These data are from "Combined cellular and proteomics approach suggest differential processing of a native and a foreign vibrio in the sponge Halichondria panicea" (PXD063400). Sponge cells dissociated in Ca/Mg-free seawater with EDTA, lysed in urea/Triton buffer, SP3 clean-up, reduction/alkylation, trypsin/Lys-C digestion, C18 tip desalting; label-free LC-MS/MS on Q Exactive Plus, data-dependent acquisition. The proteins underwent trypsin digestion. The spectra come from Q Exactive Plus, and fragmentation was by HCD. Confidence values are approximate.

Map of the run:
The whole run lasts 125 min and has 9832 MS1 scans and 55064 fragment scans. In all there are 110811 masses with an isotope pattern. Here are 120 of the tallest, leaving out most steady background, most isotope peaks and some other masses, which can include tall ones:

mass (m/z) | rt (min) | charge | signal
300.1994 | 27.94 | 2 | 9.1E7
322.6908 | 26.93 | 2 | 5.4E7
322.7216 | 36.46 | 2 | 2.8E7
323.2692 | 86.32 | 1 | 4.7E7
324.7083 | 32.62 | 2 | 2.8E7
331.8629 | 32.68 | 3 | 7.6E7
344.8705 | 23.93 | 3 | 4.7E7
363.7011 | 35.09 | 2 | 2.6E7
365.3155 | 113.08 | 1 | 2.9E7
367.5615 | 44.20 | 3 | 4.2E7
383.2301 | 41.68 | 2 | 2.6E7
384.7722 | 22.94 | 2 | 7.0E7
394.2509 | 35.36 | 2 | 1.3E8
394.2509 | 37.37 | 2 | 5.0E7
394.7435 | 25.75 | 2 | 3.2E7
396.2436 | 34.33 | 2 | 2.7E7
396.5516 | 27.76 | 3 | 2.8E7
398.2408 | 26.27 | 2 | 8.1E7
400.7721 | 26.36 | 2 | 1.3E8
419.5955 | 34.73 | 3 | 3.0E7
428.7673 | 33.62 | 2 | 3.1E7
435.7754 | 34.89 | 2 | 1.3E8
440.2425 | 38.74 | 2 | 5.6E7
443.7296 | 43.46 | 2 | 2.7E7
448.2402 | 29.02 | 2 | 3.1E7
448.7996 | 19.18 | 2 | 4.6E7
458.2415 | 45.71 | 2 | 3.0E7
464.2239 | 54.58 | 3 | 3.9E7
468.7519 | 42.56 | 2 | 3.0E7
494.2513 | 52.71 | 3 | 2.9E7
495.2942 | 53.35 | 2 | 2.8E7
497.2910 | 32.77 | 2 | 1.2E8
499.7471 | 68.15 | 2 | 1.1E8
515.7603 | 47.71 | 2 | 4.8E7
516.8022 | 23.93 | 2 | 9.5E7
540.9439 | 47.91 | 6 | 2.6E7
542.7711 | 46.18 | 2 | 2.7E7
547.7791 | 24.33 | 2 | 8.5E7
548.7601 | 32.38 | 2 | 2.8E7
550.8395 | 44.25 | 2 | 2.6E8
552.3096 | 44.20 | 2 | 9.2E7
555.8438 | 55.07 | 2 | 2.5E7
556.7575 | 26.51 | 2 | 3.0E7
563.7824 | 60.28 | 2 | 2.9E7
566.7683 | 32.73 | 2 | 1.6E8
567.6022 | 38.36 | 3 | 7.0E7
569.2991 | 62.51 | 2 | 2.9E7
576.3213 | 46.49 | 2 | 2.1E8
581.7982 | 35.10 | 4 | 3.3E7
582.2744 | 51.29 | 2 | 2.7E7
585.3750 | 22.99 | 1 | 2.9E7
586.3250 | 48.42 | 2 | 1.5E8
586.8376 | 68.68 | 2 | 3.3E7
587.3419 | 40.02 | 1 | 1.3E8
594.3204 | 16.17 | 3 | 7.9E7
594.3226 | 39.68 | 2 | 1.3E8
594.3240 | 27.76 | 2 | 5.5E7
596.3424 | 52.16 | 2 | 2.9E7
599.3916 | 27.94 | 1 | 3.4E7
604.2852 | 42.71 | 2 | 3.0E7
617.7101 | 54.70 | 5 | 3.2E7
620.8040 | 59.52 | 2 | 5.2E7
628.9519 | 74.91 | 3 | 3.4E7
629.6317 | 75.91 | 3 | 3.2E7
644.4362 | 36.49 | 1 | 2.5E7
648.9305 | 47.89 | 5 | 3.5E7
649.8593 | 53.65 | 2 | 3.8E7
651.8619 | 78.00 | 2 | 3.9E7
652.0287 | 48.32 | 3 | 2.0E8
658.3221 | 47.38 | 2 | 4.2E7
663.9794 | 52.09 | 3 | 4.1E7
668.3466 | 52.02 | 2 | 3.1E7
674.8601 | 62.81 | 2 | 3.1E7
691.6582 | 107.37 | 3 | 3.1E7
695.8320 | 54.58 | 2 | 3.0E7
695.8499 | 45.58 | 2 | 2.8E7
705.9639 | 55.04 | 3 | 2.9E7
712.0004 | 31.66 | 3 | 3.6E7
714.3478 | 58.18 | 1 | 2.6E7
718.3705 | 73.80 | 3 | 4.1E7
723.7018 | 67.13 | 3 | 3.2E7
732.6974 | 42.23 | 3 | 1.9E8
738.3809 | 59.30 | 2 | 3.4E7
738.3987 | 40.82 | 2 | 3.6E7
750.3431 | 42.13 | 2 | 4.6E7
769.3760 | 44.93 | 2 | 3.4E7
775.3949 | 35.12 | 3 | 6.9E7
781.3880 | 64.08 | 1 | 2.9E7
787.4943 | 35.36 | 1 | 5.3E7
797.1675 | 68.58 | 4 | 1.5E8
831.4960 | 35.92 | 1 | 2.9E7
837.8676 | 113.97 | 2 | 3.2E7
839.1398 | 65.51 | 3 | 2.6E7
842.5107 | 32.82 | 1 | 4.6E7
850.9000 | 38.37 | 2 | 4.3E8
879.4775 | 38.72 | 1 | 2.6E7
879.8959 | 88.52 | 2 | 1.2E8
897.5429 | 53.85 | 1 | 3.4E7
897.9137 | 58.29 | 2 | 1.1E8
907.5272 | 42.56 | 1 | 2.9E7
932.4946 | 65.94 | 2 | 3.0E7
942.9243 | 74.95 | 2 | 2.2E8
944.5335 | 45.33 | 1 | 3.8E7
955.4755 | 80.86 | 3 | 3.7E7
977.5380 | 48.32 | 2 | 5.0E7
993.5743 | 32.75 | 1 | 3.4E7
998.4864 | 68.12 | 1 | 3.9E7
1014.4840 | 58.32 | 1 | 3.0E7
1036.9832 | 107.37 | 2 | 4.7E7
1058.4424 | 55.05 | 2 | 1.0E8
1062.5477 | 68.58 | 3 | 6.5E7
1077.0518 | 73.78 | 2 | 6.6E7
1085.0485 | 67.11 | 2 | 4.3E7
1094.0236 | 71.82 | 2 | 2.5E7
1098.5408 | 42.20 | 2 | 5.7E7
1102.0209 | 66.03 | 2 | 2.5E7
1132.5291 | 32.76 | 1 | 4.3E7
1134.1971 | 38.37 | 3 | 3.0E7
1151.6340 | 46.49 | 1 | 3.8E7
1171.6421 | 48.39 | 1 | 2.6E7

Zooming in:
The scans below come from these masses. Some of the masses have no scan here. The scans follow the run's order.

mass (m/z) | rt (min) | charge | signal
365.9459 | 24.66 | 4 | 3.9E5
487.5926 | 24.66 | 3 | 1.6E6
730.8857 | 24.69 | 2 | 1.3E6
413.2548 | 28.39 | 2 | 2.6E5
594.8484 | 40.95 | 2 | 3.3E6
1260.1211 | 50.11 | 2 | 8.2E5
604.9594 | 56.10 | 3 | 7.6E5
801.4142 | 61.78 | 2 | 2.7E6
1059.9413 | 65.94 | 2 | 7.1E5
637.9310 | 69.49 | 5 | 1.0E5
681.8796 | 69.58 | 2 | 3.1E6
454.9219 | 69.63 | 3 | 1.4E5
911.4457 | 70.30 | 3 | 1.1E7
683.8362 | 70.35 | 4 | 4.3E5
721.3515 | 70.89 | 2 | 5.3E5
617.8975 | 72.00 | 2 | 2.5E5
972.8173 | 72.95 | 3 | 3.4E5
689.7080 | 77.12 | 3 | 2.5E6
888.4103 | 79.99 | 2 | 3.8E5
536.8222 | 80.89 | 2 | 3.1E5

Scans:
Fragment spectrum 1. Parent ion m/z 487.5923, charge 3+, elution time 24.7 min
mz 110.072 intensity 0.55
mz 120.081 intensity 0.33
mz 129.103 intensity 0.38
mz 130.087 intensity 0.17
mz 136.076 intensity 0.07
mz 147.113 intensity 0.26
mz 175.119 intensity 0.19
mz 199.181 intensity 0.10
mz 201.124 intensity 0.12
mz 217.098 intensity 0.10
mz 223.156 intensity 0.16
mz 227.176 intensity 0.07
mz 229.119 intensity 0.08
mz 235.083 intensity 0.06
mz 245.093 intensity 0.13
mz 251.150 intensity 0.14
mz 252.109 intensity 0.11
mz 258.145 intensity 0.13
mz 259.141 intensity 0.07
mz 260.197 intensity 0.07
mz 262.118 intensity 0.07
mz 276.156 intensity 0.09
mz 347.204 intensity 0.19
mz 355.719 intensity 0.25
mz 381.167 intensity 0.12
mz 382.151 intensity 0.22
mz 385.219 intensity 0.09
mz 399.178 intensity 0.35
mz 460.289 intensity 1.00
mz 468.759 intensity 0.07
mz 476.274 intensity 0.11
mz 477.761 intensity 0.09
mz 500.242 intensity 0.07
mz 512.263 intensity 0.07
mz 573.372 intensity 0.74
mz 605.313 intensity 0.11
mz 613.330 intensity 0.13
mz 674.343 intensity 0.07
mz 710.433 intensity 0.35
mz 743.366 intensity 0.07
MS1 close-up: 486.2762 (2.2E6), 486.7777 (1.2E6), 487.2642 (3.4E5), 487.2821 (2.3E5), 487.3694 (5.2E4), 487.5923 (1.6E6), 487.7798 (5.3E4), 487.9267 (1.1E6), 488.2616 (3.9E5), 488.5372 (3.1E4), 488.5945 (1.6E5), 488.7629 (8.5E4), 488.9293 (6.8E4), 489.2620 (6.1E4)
Potential peptides: {"LDLRDDKN(deam)TIEK": "95%"}
Peak identities: y1-18 (129.10), y1-17 (130.09), y1 (147.11), a2 (201.12), b2 (229.12), y2-18 (258.15), y2 (276.16), y5 (605.31), b5 (613.33), y11^2 (674.34)

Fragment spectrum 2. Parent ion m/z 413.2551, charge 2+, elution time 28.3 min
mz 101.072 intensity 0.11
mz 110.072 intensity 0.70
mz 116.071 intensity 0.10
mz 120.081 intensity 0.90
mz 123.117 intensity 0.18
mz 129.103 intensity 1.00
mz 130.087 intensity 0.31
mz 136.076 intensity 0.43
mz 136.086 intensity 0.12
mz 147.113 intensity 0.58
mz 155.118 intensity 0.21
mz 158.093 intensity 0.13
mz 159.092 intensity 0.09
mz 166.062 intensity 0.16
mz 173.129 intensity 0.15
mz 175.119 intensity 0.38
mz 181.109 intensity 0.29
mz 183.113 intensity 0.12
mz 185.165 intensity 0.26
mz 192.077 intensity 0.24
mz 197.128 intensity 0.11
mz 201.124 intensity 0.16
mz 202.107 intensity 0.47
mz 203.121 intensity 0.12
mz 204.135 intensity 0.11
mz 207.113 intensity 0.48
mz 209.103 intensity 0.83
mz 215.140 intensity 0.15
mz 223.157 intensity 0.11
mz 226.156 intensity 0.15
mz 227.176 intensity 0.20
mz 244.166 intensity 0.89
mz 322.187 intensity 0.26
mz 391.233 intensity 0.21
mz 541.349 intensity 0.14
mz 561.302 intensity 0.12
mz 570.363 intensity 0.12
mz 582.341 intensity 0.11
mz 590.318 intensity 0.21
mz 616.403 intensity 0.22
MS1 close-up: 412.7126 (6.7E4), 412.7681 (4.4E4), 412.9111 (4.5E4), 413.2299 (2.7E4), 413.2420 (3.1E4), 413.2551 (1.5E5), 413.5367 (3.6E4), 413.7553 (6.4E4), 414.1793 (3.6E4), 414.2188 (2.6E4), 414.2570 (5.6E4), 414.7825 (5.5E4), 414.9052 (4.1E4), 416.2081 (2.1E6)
Potential peptides: {"AHLIFPK": "95%"}
Peak identities: imm(H) (110.07), imm(F) (120.08), y1-18 (129.10), y1-17 (130.09), y1 (147.11), a2 (181.11), b2 (209.10), y2-18 (226.16), internal LI (227.18), y2 (244.17), b3 (322.19), y3 (391.23), b5 (582.34)

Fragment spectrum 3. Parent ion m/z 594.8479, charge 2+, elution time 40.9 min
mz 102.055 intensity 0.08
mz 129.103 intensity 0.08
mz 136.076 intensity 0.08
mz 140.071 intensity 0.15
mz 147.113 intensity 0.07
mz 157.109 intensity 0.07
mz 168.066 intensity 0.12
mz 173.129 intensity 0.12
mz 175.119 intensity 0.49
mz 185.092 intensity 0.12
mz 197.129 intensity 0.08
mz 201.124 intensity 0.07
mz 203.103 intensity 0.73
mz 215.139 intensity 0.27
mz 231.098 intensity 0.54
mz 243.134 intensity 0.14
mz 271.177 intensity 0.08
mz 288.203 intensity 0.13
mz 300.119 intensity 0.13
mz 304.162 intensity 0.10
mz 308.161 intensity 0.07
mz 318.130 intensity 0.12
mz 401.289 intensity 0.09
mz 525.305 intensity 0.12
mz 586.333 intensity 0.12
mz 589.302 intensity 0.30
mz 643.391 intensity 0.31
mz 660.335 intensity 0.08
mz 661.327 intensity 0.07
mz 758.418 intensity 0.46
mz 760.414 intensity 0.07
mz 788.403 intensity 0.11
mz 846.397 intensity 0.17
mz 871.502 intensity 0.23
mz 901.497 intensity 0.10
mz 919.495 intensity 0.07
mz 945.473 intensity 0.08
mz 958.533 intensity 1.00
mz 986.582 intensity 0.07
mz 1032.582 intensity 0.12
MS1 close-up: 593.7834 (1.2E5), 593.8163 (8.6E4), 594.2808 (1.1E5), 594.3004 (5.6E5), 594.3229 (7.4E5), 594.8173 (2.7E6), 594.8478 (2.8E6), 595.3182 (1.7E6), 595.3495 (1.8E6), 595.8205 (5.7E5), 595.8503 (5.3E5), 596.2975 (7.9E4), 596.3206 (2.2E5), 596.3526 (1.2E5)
Potential peptides: {"RLFQ(deam)GNALLR": "95%"}
Peak identities: y1-18 (157.11), y1 (175.12), y2-17 (271.18), y2 (288.20), y3 (401.29), p-17^2 (586.33), y6 (643.39), a7 (760.41), b7 (788.40), b8 (901.50), y8 (919.50), y9 (1032.58)

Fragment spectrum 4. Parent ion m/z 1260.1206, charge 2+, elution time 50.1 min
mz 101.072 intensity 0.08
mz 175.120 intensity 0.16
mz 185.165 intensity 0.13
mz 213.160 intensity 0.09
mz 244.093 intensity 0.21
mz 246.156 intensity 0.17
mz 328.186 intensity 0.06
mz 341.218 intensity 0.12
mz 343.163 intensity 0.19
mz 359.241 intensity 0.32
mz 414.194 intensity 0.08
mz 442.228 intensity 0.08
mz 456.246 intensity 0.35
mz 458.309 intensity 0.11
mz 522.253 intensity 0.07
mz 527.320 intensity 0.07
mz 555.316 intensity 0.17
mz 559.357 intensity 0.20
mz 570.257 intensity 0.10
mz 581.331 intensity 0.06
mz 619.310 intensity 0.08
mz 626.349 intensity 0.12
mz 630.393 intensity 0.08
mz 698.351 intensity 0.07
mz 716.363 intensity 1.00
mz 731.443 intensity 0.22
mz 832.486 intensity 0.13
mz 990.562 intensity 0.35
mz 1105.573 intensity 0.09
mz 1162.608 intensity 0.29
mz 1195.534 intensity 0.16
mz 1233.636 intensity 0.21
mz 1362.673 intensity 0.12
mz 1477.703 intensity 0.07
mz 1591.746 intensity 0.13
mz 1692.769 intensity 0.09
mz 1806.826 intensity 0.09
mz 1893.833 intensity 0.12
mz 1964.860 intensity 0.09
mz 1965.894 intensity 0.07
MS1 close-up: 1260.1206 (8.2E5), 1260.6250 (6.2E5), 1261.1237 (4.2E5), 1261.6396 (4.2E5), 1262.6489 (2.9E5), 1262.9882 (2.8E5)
Potential peptides: {"LVQDVADNTNESAGDGTTTATVLAR": "99%"}
Peak identities: imm(Q) (101.07), y1 (175.12), a2 (185.17), b2 (213.16), internal QD (244.09), y2 (246.16), b3 (341.22), internal VQD (343.16), y3 (359.24), internal VQDV (442.23), b4 (456.25), y4 (458.31), a5 (527.32), b5 (555.32), y5 (559.36), b6 (626.35), y6 (630.39), y15-18^2 (716.36), y7 (731.44), y8 (832.49), y10 (990.56), y11 (1105.57), y12 (1162.61), y13 (1233.64)

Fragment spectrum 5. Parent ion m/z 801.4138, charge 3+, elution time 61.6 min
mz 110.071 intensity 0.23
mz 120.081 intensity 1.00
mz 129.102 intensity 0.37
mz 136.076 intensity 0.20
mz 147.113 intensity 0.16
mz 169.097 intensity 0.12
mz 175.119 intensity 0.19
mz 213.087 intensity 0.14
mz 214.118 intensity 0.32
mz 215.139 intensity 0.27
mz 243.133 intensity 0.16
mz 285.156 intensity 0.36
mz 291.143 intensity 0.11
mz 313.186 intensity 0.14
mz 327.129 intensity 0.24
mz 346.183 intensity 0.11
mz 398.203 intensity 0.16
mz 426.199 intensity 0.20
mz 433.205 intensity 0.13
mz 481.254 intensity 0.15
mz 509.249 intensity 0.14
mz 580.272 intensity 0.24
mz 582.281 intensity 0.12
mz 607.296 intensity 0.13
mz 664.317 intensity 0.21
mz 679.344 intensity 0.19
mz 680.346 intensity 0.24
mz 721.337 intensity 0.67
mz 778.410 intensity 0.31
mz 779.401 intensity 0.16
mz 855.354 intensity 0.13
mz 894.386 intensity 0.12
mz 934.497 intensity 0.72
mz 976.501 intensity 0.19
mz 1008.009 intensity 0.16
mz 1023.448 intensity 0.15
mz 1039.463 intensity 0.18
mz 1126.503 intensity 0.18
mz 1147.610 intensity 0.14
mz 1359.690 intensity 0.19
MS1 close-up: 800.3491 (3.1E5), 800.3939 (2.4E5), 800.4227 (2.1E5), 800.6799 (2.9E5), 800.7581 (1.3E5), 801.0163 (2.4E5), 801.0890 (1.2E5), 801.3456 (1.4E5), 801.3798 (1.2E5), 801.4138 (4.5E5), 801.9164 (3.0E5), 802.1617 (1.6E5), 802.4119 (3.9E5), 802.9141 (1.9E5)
Potential peptides: {"GLKGM(ox)ALNLEPDNVGVVVFGNDK": "90%"}
Peak identities: imm(F) (120.08), y1-18 (129.10), y1 (147.11), b5-18^2 (243.13), internal PDN (327.13), internal PDNV (426.20), y4 (433.21), y5 (580.27), y6 (679.34), y13^2 (680.35), y7 (778.41), y9 (934.50), y11 (1147.61), y13 (1359.69)

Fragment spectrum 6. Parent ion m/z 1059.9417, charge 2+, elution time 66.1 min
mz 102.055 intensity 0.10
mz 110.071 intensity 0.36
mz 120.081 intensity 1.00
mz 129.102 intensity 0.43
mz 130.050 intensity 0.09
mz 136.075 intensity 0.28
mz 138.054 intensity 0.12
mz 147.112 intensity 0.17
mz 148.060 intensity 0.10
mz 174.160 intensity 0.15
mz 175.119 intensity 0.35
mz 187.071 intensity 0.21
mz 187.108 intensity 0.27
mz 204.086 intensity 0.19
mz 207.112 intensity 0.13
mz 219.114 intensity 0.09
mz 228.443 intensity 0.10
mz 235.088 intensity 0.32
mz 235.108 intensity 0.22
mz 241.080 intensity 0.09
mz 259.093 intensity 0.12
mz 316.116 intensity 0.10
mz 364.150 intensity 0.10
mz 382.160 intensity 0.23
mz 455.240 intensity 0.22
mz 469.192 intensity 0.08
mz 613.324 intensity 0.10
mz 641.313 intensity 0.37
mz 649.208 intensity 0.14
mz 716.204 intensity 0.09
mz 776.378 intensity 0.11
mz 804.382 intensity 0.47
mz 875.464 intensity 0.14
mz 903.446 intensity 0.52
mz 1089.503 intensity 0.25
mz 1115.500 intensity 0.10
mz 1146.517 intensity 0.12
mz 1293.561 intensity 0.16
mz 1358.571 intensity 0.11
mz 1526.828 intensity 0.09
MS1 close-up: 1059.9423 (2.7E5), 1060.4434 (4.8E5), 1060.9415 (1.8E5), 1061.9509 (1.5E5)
Potential peptides: {"AFVHWYVGEGM(ox)EEGEFSE": "99%"}
Peak identities: imm(E) (102.06), imm(H) (110.07), imm(F) (120.08), y1-18 (130.05), imm(Y) (136.08), y1 (148.06), internal GE (187.07), internal FS-28 (207.11), b2 (219.11), y2 (235.09), internal FS (235.11), internal EE-18 (241.08), internal EE (259.09), y3-18 (364.15), y3 (382.16), b4 (455.24), a5 (613.32), b5 (641.31), b6 (804.38), b7 (903.45), b9 (1089.50), b10 (1146.52), b11 (1293.56)

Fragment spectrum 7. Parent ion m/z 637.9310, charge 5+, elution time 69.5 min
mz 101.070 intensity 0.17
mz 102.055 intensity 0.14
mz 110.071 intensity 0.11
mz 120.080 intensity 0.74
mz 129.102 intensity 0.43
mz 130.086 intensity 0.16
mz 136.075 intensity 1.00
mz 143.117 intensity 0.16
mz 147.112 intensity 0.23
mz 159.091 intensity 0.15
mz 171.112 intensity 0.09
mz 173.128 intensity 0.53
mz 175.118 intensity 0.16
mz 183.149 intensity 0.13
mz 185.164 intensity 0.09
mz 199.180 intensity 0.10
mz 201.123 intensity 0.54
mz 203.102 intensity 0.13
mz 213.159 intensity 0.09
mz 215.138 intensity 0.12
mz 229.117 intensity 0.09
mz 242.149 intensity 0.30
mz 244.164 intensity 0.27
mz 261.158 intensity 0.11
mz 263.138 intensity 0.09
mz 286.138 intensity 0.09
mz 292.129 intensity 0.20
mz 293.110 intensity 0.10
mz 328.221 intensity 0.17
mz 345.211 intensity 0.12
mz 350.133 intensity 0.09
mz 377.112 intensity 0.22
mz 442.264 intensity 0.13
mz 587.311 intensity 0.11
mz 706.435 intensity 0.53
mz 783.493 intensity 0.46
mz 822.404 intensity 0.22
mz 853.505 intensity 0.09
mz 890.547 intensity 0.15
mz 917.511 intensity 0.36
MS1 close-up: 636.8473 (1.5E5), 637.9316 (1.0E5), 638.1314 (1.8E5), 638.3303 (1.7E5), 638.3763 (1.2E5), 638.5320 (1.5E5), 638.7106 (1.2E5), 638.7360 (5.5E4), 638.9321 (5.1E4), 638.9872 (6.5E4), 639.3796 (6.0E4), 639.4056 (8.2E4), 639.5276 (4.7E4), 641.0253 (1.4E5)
Potential peptides: {"TTGIVM(ox)DSGDGVSHTVPIYEGYALPHAILR": "35%", "TTGIVMDSGDGVSHTVPIYEGYSLPHAILR": "15%"}
The fragments do not clearly separate these candidates.
Peak identities, assuming the first: imm(E) (102.06), imm(H) (110.07), imm(Y) (136.08), y1 (175.12), b2 (203.10), internal GYA (292.13), y6-17^2 (345.21), internal YEG (350.13), y6 (706.44), y8 (890.55)

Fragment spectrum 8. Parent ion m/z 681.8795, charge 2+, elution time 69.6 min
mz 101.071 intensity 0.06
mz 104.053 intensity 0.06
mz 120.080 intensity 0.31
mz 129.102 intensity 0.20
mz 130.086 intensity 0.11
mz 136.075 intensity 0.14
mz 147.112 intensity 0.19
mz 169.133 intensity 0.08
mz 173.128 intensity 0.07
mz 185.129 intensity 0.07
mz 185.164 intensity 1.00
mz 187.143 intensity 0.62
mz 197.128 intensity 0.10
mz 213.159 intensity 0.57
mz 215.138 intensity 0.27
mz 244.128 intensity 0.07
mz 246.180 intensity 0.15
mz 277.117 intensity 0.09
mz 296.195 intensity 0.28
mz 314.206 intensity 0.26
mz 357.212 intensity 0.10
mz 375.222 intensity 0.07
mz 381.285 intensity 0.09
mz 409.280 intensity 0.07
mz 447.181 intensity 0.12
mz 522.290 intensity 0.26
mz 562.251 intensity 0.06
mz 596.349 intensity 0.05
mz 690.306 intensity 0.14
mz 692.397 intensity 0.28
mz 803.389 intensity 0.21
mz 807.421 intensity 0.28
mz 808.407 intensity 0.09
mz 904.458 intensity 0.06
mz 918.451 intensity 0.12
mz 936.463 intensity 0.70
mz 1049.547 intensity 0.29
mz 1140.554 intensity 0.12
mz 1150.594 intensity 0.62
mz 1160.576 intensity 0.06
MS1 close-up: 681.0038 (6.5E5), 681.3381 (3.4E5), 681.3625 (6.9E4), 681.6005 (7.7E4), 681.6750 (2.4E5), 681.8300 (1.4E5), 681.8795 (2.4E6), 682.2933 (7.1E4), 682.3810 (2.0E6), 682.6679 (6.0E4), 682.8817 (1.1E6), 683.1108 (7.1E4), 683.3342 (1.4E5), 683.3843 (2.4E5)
Potential peptides: {"VLTIEDGIFEVK": "99%"}
Peak identities: imm(F) (120.08), y1-18 (129.10), y1-17 (130.09), y1 (147.11), a2 (185.16), internal LT-28 (187.14), internal LT-18 (197.13), b2 (213.16), internal LT (215.14), y2 (246.18), internal FE (277.12), b3-18 (296.20), b3 (314.21), y3-18 (357.21), y3 (375.22), b4-18 (409.28), y4 (522.29), y6 (692.40), y7 (807.42), y8-18 (918.45), y8 (936.46), y9 (1049.55), y10 (1150.59)

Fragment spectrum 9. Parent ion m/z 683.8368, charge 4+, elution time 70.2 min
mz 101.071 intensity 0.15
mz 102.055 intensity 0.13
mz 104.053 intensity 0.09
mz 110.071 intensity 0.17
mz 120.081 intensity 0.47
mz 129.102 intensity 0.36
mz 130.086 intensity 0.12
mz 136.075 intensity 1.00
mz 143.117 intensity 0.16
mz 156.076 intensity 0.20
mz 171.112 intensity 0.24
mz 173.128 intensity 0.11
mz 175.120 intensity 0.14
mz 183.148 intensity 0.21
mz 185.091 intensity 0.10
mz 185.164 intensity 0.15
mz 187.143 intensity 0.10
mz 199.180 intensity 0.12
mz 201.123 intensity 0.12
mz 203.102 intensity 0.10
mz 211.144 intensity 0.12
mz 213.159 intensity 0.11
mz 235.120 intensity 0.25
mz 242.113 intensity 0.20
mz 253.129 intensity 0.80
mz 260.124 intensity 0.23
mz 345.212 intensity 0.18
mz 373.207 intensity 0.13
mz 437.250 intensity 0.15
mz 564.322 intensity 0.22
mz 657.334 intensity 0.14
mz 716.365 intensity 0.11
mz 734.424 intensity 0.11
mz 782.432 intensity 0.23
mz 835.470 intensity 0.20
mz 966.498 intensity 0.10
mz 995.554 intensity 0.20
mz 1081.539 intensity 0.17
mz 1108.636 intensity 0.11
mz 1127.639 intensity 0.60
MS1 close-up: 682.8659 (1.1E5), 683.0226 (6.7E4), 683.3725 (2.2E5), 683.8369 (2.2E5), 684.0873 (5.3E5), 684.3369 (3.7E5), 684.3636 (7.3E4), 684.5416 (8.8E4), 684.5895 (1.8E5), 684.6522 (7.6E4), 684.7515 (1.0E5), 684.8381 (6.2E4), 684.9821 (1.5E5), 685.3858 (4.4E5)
Potential peptides: {"TTGIVM(ox)DSGDGVSHTVPIYEGYALPH": "85%"}
Peak identities: imm(E) (102.06), imm(M) (104.05), imm(H) (110.07), imm(Y) (136.08), y1 (156.08), b2-18 (185.09), b2 (203.10), y2-18 (235.12), b3-18 (242.11), y2 (253.13), b3 (260.12), a4 (345.21), b4 (373.21), y4 (437.25), y6 (657.33)

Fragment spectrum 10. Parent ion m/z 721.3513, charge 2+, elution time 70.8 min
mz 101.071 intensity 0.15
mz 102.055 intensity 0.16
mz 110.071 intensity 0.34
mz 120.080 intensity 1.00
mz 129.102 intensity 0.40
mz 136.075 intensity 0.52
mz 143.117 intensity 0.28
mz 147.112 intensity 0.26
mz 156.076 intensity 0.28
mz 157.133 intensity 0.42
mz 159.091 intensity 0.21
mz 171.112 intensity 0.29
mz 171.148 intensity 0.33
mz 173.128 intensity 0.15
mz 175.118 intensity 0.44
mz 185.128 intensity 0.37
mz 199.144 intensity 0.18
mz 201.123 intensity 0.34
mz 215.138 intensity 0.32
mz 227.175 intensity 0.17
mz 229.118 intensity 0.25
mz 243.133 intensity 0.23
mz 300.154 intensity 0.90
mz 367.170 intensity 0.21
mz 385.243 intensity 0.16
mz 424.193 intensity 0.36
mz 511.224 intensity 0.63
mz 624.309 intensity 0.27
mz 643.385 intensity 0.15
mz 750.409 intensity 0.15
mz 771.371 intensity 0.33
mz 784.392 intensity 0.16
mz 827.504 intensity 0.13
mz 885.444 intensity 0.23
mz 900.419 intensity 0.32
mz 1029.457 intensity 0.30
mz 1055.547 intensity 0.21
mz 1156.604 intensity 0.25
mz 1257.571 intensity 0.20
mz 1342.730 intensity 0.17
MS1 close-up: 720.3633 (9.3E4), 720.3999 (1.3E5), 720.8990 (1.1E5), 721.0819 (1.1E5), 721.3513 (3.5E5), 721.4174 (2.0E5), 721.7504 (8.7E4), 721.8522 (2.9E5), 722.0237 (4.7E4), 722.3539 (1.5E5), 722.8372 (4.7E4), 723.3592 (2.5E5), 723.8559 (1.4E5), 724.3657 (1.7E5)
Potential peptides: {"LADLEEFISGPNH": "99%"}
Peak identities: imm(E) (102.06), imm(H) (110.07), imm(F) (120.08), y1 (156.08), a2 (157.13), internal IS-28 (173.13), b2 (185.13), internal IS (201.12), internal LE-28 (215.14), internal DL (229.12), internal LE (243.13), b3 (300.15), y3 (367.17), y4 (424.19), y5 (511.22), y6 (624.31), y7 (771.37), y8 (900.42), y9 (1029.46), y11 (1257.57)

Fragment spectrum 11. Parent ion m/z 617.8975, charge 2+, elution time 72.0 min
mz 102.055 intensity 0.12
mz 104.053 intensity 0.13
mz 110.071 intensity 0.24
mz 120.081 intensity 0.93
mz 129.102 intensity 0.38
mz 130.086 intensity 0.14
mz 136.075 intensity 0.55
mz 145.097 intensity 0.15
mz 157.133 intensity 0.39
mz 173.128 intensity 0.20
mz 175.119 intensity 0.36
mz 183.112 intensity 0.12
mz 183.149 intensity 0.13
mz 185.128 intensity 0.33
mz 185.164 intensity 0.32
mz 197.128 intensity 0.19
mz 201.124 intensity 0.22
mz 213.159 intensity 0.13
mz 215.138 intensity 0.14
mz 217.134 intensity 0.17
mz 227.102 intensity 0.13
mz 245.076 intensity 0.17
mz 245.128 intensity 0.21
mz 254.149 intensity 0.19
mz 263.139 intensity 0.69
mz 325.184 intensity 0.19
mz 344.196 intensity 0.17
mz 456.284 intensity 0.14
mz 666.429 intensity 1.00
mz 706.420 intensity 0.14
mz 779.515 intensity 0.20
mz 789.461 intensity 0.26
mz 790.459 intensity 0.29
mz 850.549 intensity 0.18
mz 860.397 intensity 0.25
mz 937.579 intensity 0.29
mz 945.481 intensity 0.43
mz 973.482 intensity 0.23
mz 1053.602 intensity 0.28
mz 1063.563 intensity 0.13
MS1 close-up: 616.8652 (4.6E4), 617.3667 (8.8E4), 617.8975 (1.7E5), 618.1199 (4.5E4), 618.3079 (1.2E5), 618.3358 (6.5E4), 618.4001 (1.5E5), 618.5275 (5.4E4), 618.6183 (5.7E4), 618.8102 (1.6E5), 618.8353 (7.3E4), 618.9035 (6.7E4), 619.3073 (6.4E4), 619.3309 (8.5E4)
Potential peptides: {"LGITALHIKLR": "90%"}
Peak identities: imm(H) (110.07), y1 (175.12), b5 (456.28), y5 (666.43), b7 (706.42), y6 (779.52), y7 (850.55)

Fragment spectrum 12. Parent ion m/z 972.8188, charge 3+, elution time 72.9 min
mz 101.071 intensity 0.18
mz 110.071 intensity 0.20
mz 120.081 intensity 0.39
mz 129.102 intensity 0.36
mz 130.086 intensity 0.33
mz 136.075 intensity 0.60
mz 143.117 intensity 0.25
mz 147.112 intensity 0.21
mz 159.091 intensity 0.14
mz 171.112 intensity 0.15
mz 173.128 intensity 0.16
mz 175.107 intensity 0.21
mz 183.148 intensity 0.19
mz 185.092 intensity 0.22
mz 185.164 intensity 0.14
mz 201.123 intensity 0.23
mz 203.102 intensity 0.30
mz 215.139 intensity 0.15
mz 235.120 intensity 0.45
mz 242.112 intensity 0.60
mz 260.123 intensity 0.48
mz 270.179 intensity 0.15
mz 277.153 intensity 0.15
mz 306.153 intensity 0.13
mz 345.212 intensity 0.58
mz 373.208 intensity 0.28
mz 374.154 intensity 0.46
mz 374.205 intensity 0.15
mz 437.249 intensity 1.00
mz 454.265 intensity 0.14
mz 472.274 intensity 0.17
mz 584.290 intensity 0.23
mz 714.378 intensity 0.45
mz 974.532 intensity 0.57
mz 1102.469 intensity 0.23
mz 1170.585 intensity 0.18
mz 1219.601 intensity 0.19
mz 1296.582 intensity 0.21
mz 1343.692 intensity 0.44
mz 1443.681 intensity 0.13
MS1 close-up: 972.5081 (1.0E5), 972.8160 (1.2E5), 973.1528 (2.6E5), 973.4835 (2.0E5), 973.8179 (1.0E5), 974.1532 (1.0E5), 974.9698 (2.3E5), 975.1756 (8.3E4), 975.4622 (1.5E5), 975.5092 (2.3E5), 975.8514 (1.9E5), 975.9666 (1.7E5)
Against scan 9, this peptide measures about 184.12 Da heavier. Shared peaks include that scan's b2, b3 and b4. Moved by the same mass: scan 9's y2 to 437.25 (y4 here).
Potential peptides: {"TTGIVM(ox)DSGDGVSHTVPIYEGYALPHAI": "60%"}
Peak identities: imm(H) (110.07), imm(Y) (136.08), a2 (175.11), b2-18 (185.09), b2 (203.10), b3-18 (242.11), b3 (260.12), internal GIV (270.18), internal PHA (306.15), a4 (345.21), b4 (373.21), internal PIY (374.21), y4 (437.25), b5-18 (454.27), b5 (472.27), y12 (1343.69)

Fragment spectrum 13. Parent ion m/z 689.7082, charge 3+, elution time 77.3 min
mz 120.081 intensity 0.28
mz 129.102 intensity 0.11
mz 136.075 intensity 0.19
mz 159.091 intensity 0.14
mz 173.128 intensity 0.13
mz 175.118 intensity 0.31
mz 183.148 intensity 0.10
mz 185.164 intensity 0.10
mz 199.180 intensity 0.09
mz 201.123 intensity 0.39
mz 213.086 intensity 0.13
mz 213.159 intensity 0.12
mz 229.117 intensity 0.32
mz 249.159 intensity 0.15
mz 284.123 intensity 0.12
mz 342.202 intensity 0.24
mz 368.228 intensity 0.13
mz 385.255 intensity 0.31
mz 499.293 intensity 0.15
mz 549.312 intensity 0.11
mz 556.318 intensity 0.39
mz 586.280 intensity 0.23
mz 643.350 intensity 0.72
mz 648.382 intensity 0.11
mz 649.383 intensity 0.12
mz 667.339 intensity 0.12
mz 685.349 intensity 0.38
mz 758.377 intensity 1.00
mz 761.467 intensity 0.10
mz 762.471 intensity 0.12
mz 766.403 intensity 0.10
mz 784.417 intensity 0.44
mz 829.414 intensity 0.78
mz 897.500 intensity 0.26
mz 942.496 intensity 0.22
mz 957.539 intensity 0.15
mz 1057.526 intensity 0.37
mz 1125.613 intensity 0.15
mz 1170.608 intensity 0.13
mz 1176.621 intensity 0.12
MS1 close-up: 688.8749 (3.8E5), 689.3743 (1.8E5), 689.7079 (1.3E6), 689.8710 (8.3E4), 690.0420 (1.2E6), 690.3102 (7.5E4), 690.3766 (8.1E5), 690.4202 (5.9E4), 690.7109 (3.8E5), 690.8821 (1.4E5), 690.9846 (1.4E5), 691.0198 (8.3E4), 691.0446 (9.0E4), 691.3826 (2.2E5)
Potential peptides: {"VDEKVNKDELLPSPQSLR": "75%"}
Peak identities: y1 (175.12), b6-18 (667.34), b6 (685.35), y7 (784.42), y8 (897.50), b9 (1057.53), b10 (1170.61)

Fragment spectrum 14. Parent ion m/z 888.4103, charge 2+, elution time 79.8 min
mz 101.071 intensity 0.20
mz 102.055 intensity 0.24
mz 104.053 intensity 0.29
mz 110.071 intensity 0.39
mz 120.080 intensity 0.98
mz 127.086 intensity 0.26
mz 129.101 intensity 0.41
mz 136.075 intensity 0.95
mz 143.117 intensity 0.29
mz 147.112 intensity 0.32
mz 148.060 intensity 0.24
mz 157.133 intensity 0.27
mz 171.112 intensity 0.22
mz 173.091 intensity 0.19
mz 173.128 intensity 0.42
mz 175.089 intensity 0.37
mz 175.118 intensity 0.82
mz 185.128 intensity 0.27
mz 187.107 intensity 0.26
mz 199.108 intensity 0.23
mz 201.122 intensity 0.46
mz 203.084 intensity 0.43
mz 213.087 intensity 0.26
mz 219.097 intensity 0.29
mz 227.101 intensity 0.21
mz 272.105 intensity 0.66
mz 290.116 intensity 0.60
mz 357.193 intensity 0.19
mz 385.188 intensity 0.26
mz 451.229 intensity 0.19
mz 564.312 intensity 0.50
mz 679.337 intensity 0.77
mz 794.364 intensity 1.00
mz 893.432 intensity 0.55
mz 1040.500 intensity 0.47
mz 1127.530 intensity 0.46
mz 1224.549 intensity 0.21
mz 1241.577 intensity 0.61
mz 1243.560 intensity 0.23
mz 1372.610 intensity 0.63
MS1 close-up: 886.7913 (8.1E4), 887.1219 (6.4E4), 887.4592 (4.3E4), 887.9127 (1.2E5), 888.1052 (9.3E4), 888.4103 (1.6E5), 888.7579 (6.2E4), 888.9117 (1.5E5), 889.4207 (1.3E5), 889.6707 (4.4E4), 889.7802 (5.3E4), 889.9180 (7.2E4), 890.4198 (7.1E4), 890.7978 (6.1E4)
Potential peptides: {"AMSIMNSFVN(deam)DIFER at M+1": "90%"}
Peak identities: imm(E) (102.06), imm(M) (104.05), imm(F) (120.08), internal SI-28 (173.13), a2 (175.09), y1 (175.12), internal SI (201.12), b2 (203.08), b3-18 (272.11), b3 (290.12), b4-18 (385.19), y3 (451.23), y4 (564.31), y5 (679.34), y6 (794.36), y7 (893.43), y8 (1040.50), y9 (1127.53), y10-17 (1224.55), y10 (1241.58), y11 (1372.61)

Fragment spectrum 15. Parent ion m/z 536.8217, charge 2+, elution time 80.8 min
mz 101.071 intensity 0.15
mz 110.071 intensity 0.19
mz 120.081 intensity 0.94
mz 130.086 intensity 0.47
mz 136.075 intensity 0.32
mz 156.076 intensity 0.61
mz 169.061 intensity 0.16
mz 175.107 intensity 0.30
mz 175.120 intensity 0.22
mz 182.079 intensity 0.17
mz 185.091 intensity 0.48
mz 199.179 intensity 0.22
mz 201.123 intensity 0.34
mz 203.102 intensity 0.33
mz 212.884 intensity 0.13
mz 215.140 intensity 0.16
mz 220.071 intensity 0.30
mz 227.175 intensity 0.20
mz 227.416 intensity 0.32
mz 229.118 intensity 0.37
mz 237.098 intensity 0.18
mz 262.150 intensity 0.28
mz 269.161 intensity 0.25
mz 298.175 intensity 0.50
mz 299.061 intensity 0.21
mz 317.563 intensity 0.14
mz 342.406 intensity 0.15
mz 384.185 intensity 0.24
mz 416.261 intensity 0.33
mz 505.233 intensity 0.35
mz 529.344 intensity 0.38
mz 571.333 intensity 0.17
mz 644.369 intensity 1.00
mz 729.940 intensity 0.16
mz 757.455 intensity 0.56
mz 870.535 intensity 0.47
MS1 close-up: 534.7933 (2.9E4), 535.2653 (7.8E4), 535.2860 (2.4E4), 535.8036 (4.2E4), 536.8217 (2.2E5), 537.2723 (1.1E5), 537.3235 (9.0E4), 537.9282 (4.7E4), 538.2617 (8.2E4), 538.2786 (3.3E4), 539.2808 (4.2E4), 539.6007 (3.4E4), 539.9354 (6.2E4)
Potential peptides: unidentified

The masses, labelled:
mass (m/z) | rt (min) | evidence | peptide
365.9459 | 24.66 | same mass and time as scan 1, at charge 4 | LDLRDDKN(deam)TIEK
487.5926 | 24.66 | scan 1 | LDLRDDKN(deam)TIEK
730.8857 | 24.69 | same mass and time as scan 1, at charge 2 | LDLRDDKN(deam)TIEK
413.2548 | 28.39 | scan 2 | AHLIFPK
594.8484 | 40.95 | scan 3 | RLFQ(deam)GNALLR
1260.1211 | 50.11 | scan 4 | LVQDVADNTNESAGDGTTTATVLAR
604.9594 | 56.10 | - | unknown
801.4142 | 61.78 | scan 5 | GLKGM(ox)ALNLEPDNVGVVVFGNDK
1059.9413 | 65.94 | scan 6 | AFVHWYVGEGM(ox)EEGEFSE
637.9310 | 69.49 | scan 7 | TTGIVM(ox)DSGDGVSHTVPIYEGYALPHAILR (only a guess)
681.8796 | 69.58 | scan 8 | VLTIEDGIFEVK
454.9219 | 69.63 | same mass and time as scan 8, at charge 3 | VLTIEDGIFEVK
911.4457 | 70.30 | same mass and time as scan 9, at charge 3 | TTGIVM(ox)DSGDGVSHTVPIYEGYALPH
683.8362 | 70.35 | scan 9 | TTGIVM(ox)DSGDGVSHTVPIYEGYALPH
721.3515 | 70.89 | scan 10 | LADLEEFISGPNH
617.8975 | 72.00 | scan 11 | LGITALHIKLR
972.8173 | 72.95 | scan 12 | TTGIVM(ox)DSGDGVSHTVPIYEGYALPHAI (uncertain)
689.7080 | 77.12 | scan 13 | VDEKVNKDELLPSPQSLR (uncertain)
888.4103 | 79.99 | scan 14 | AMSIMNSFVN(deam)DIFER at M+1
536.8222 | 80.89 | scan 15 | unknown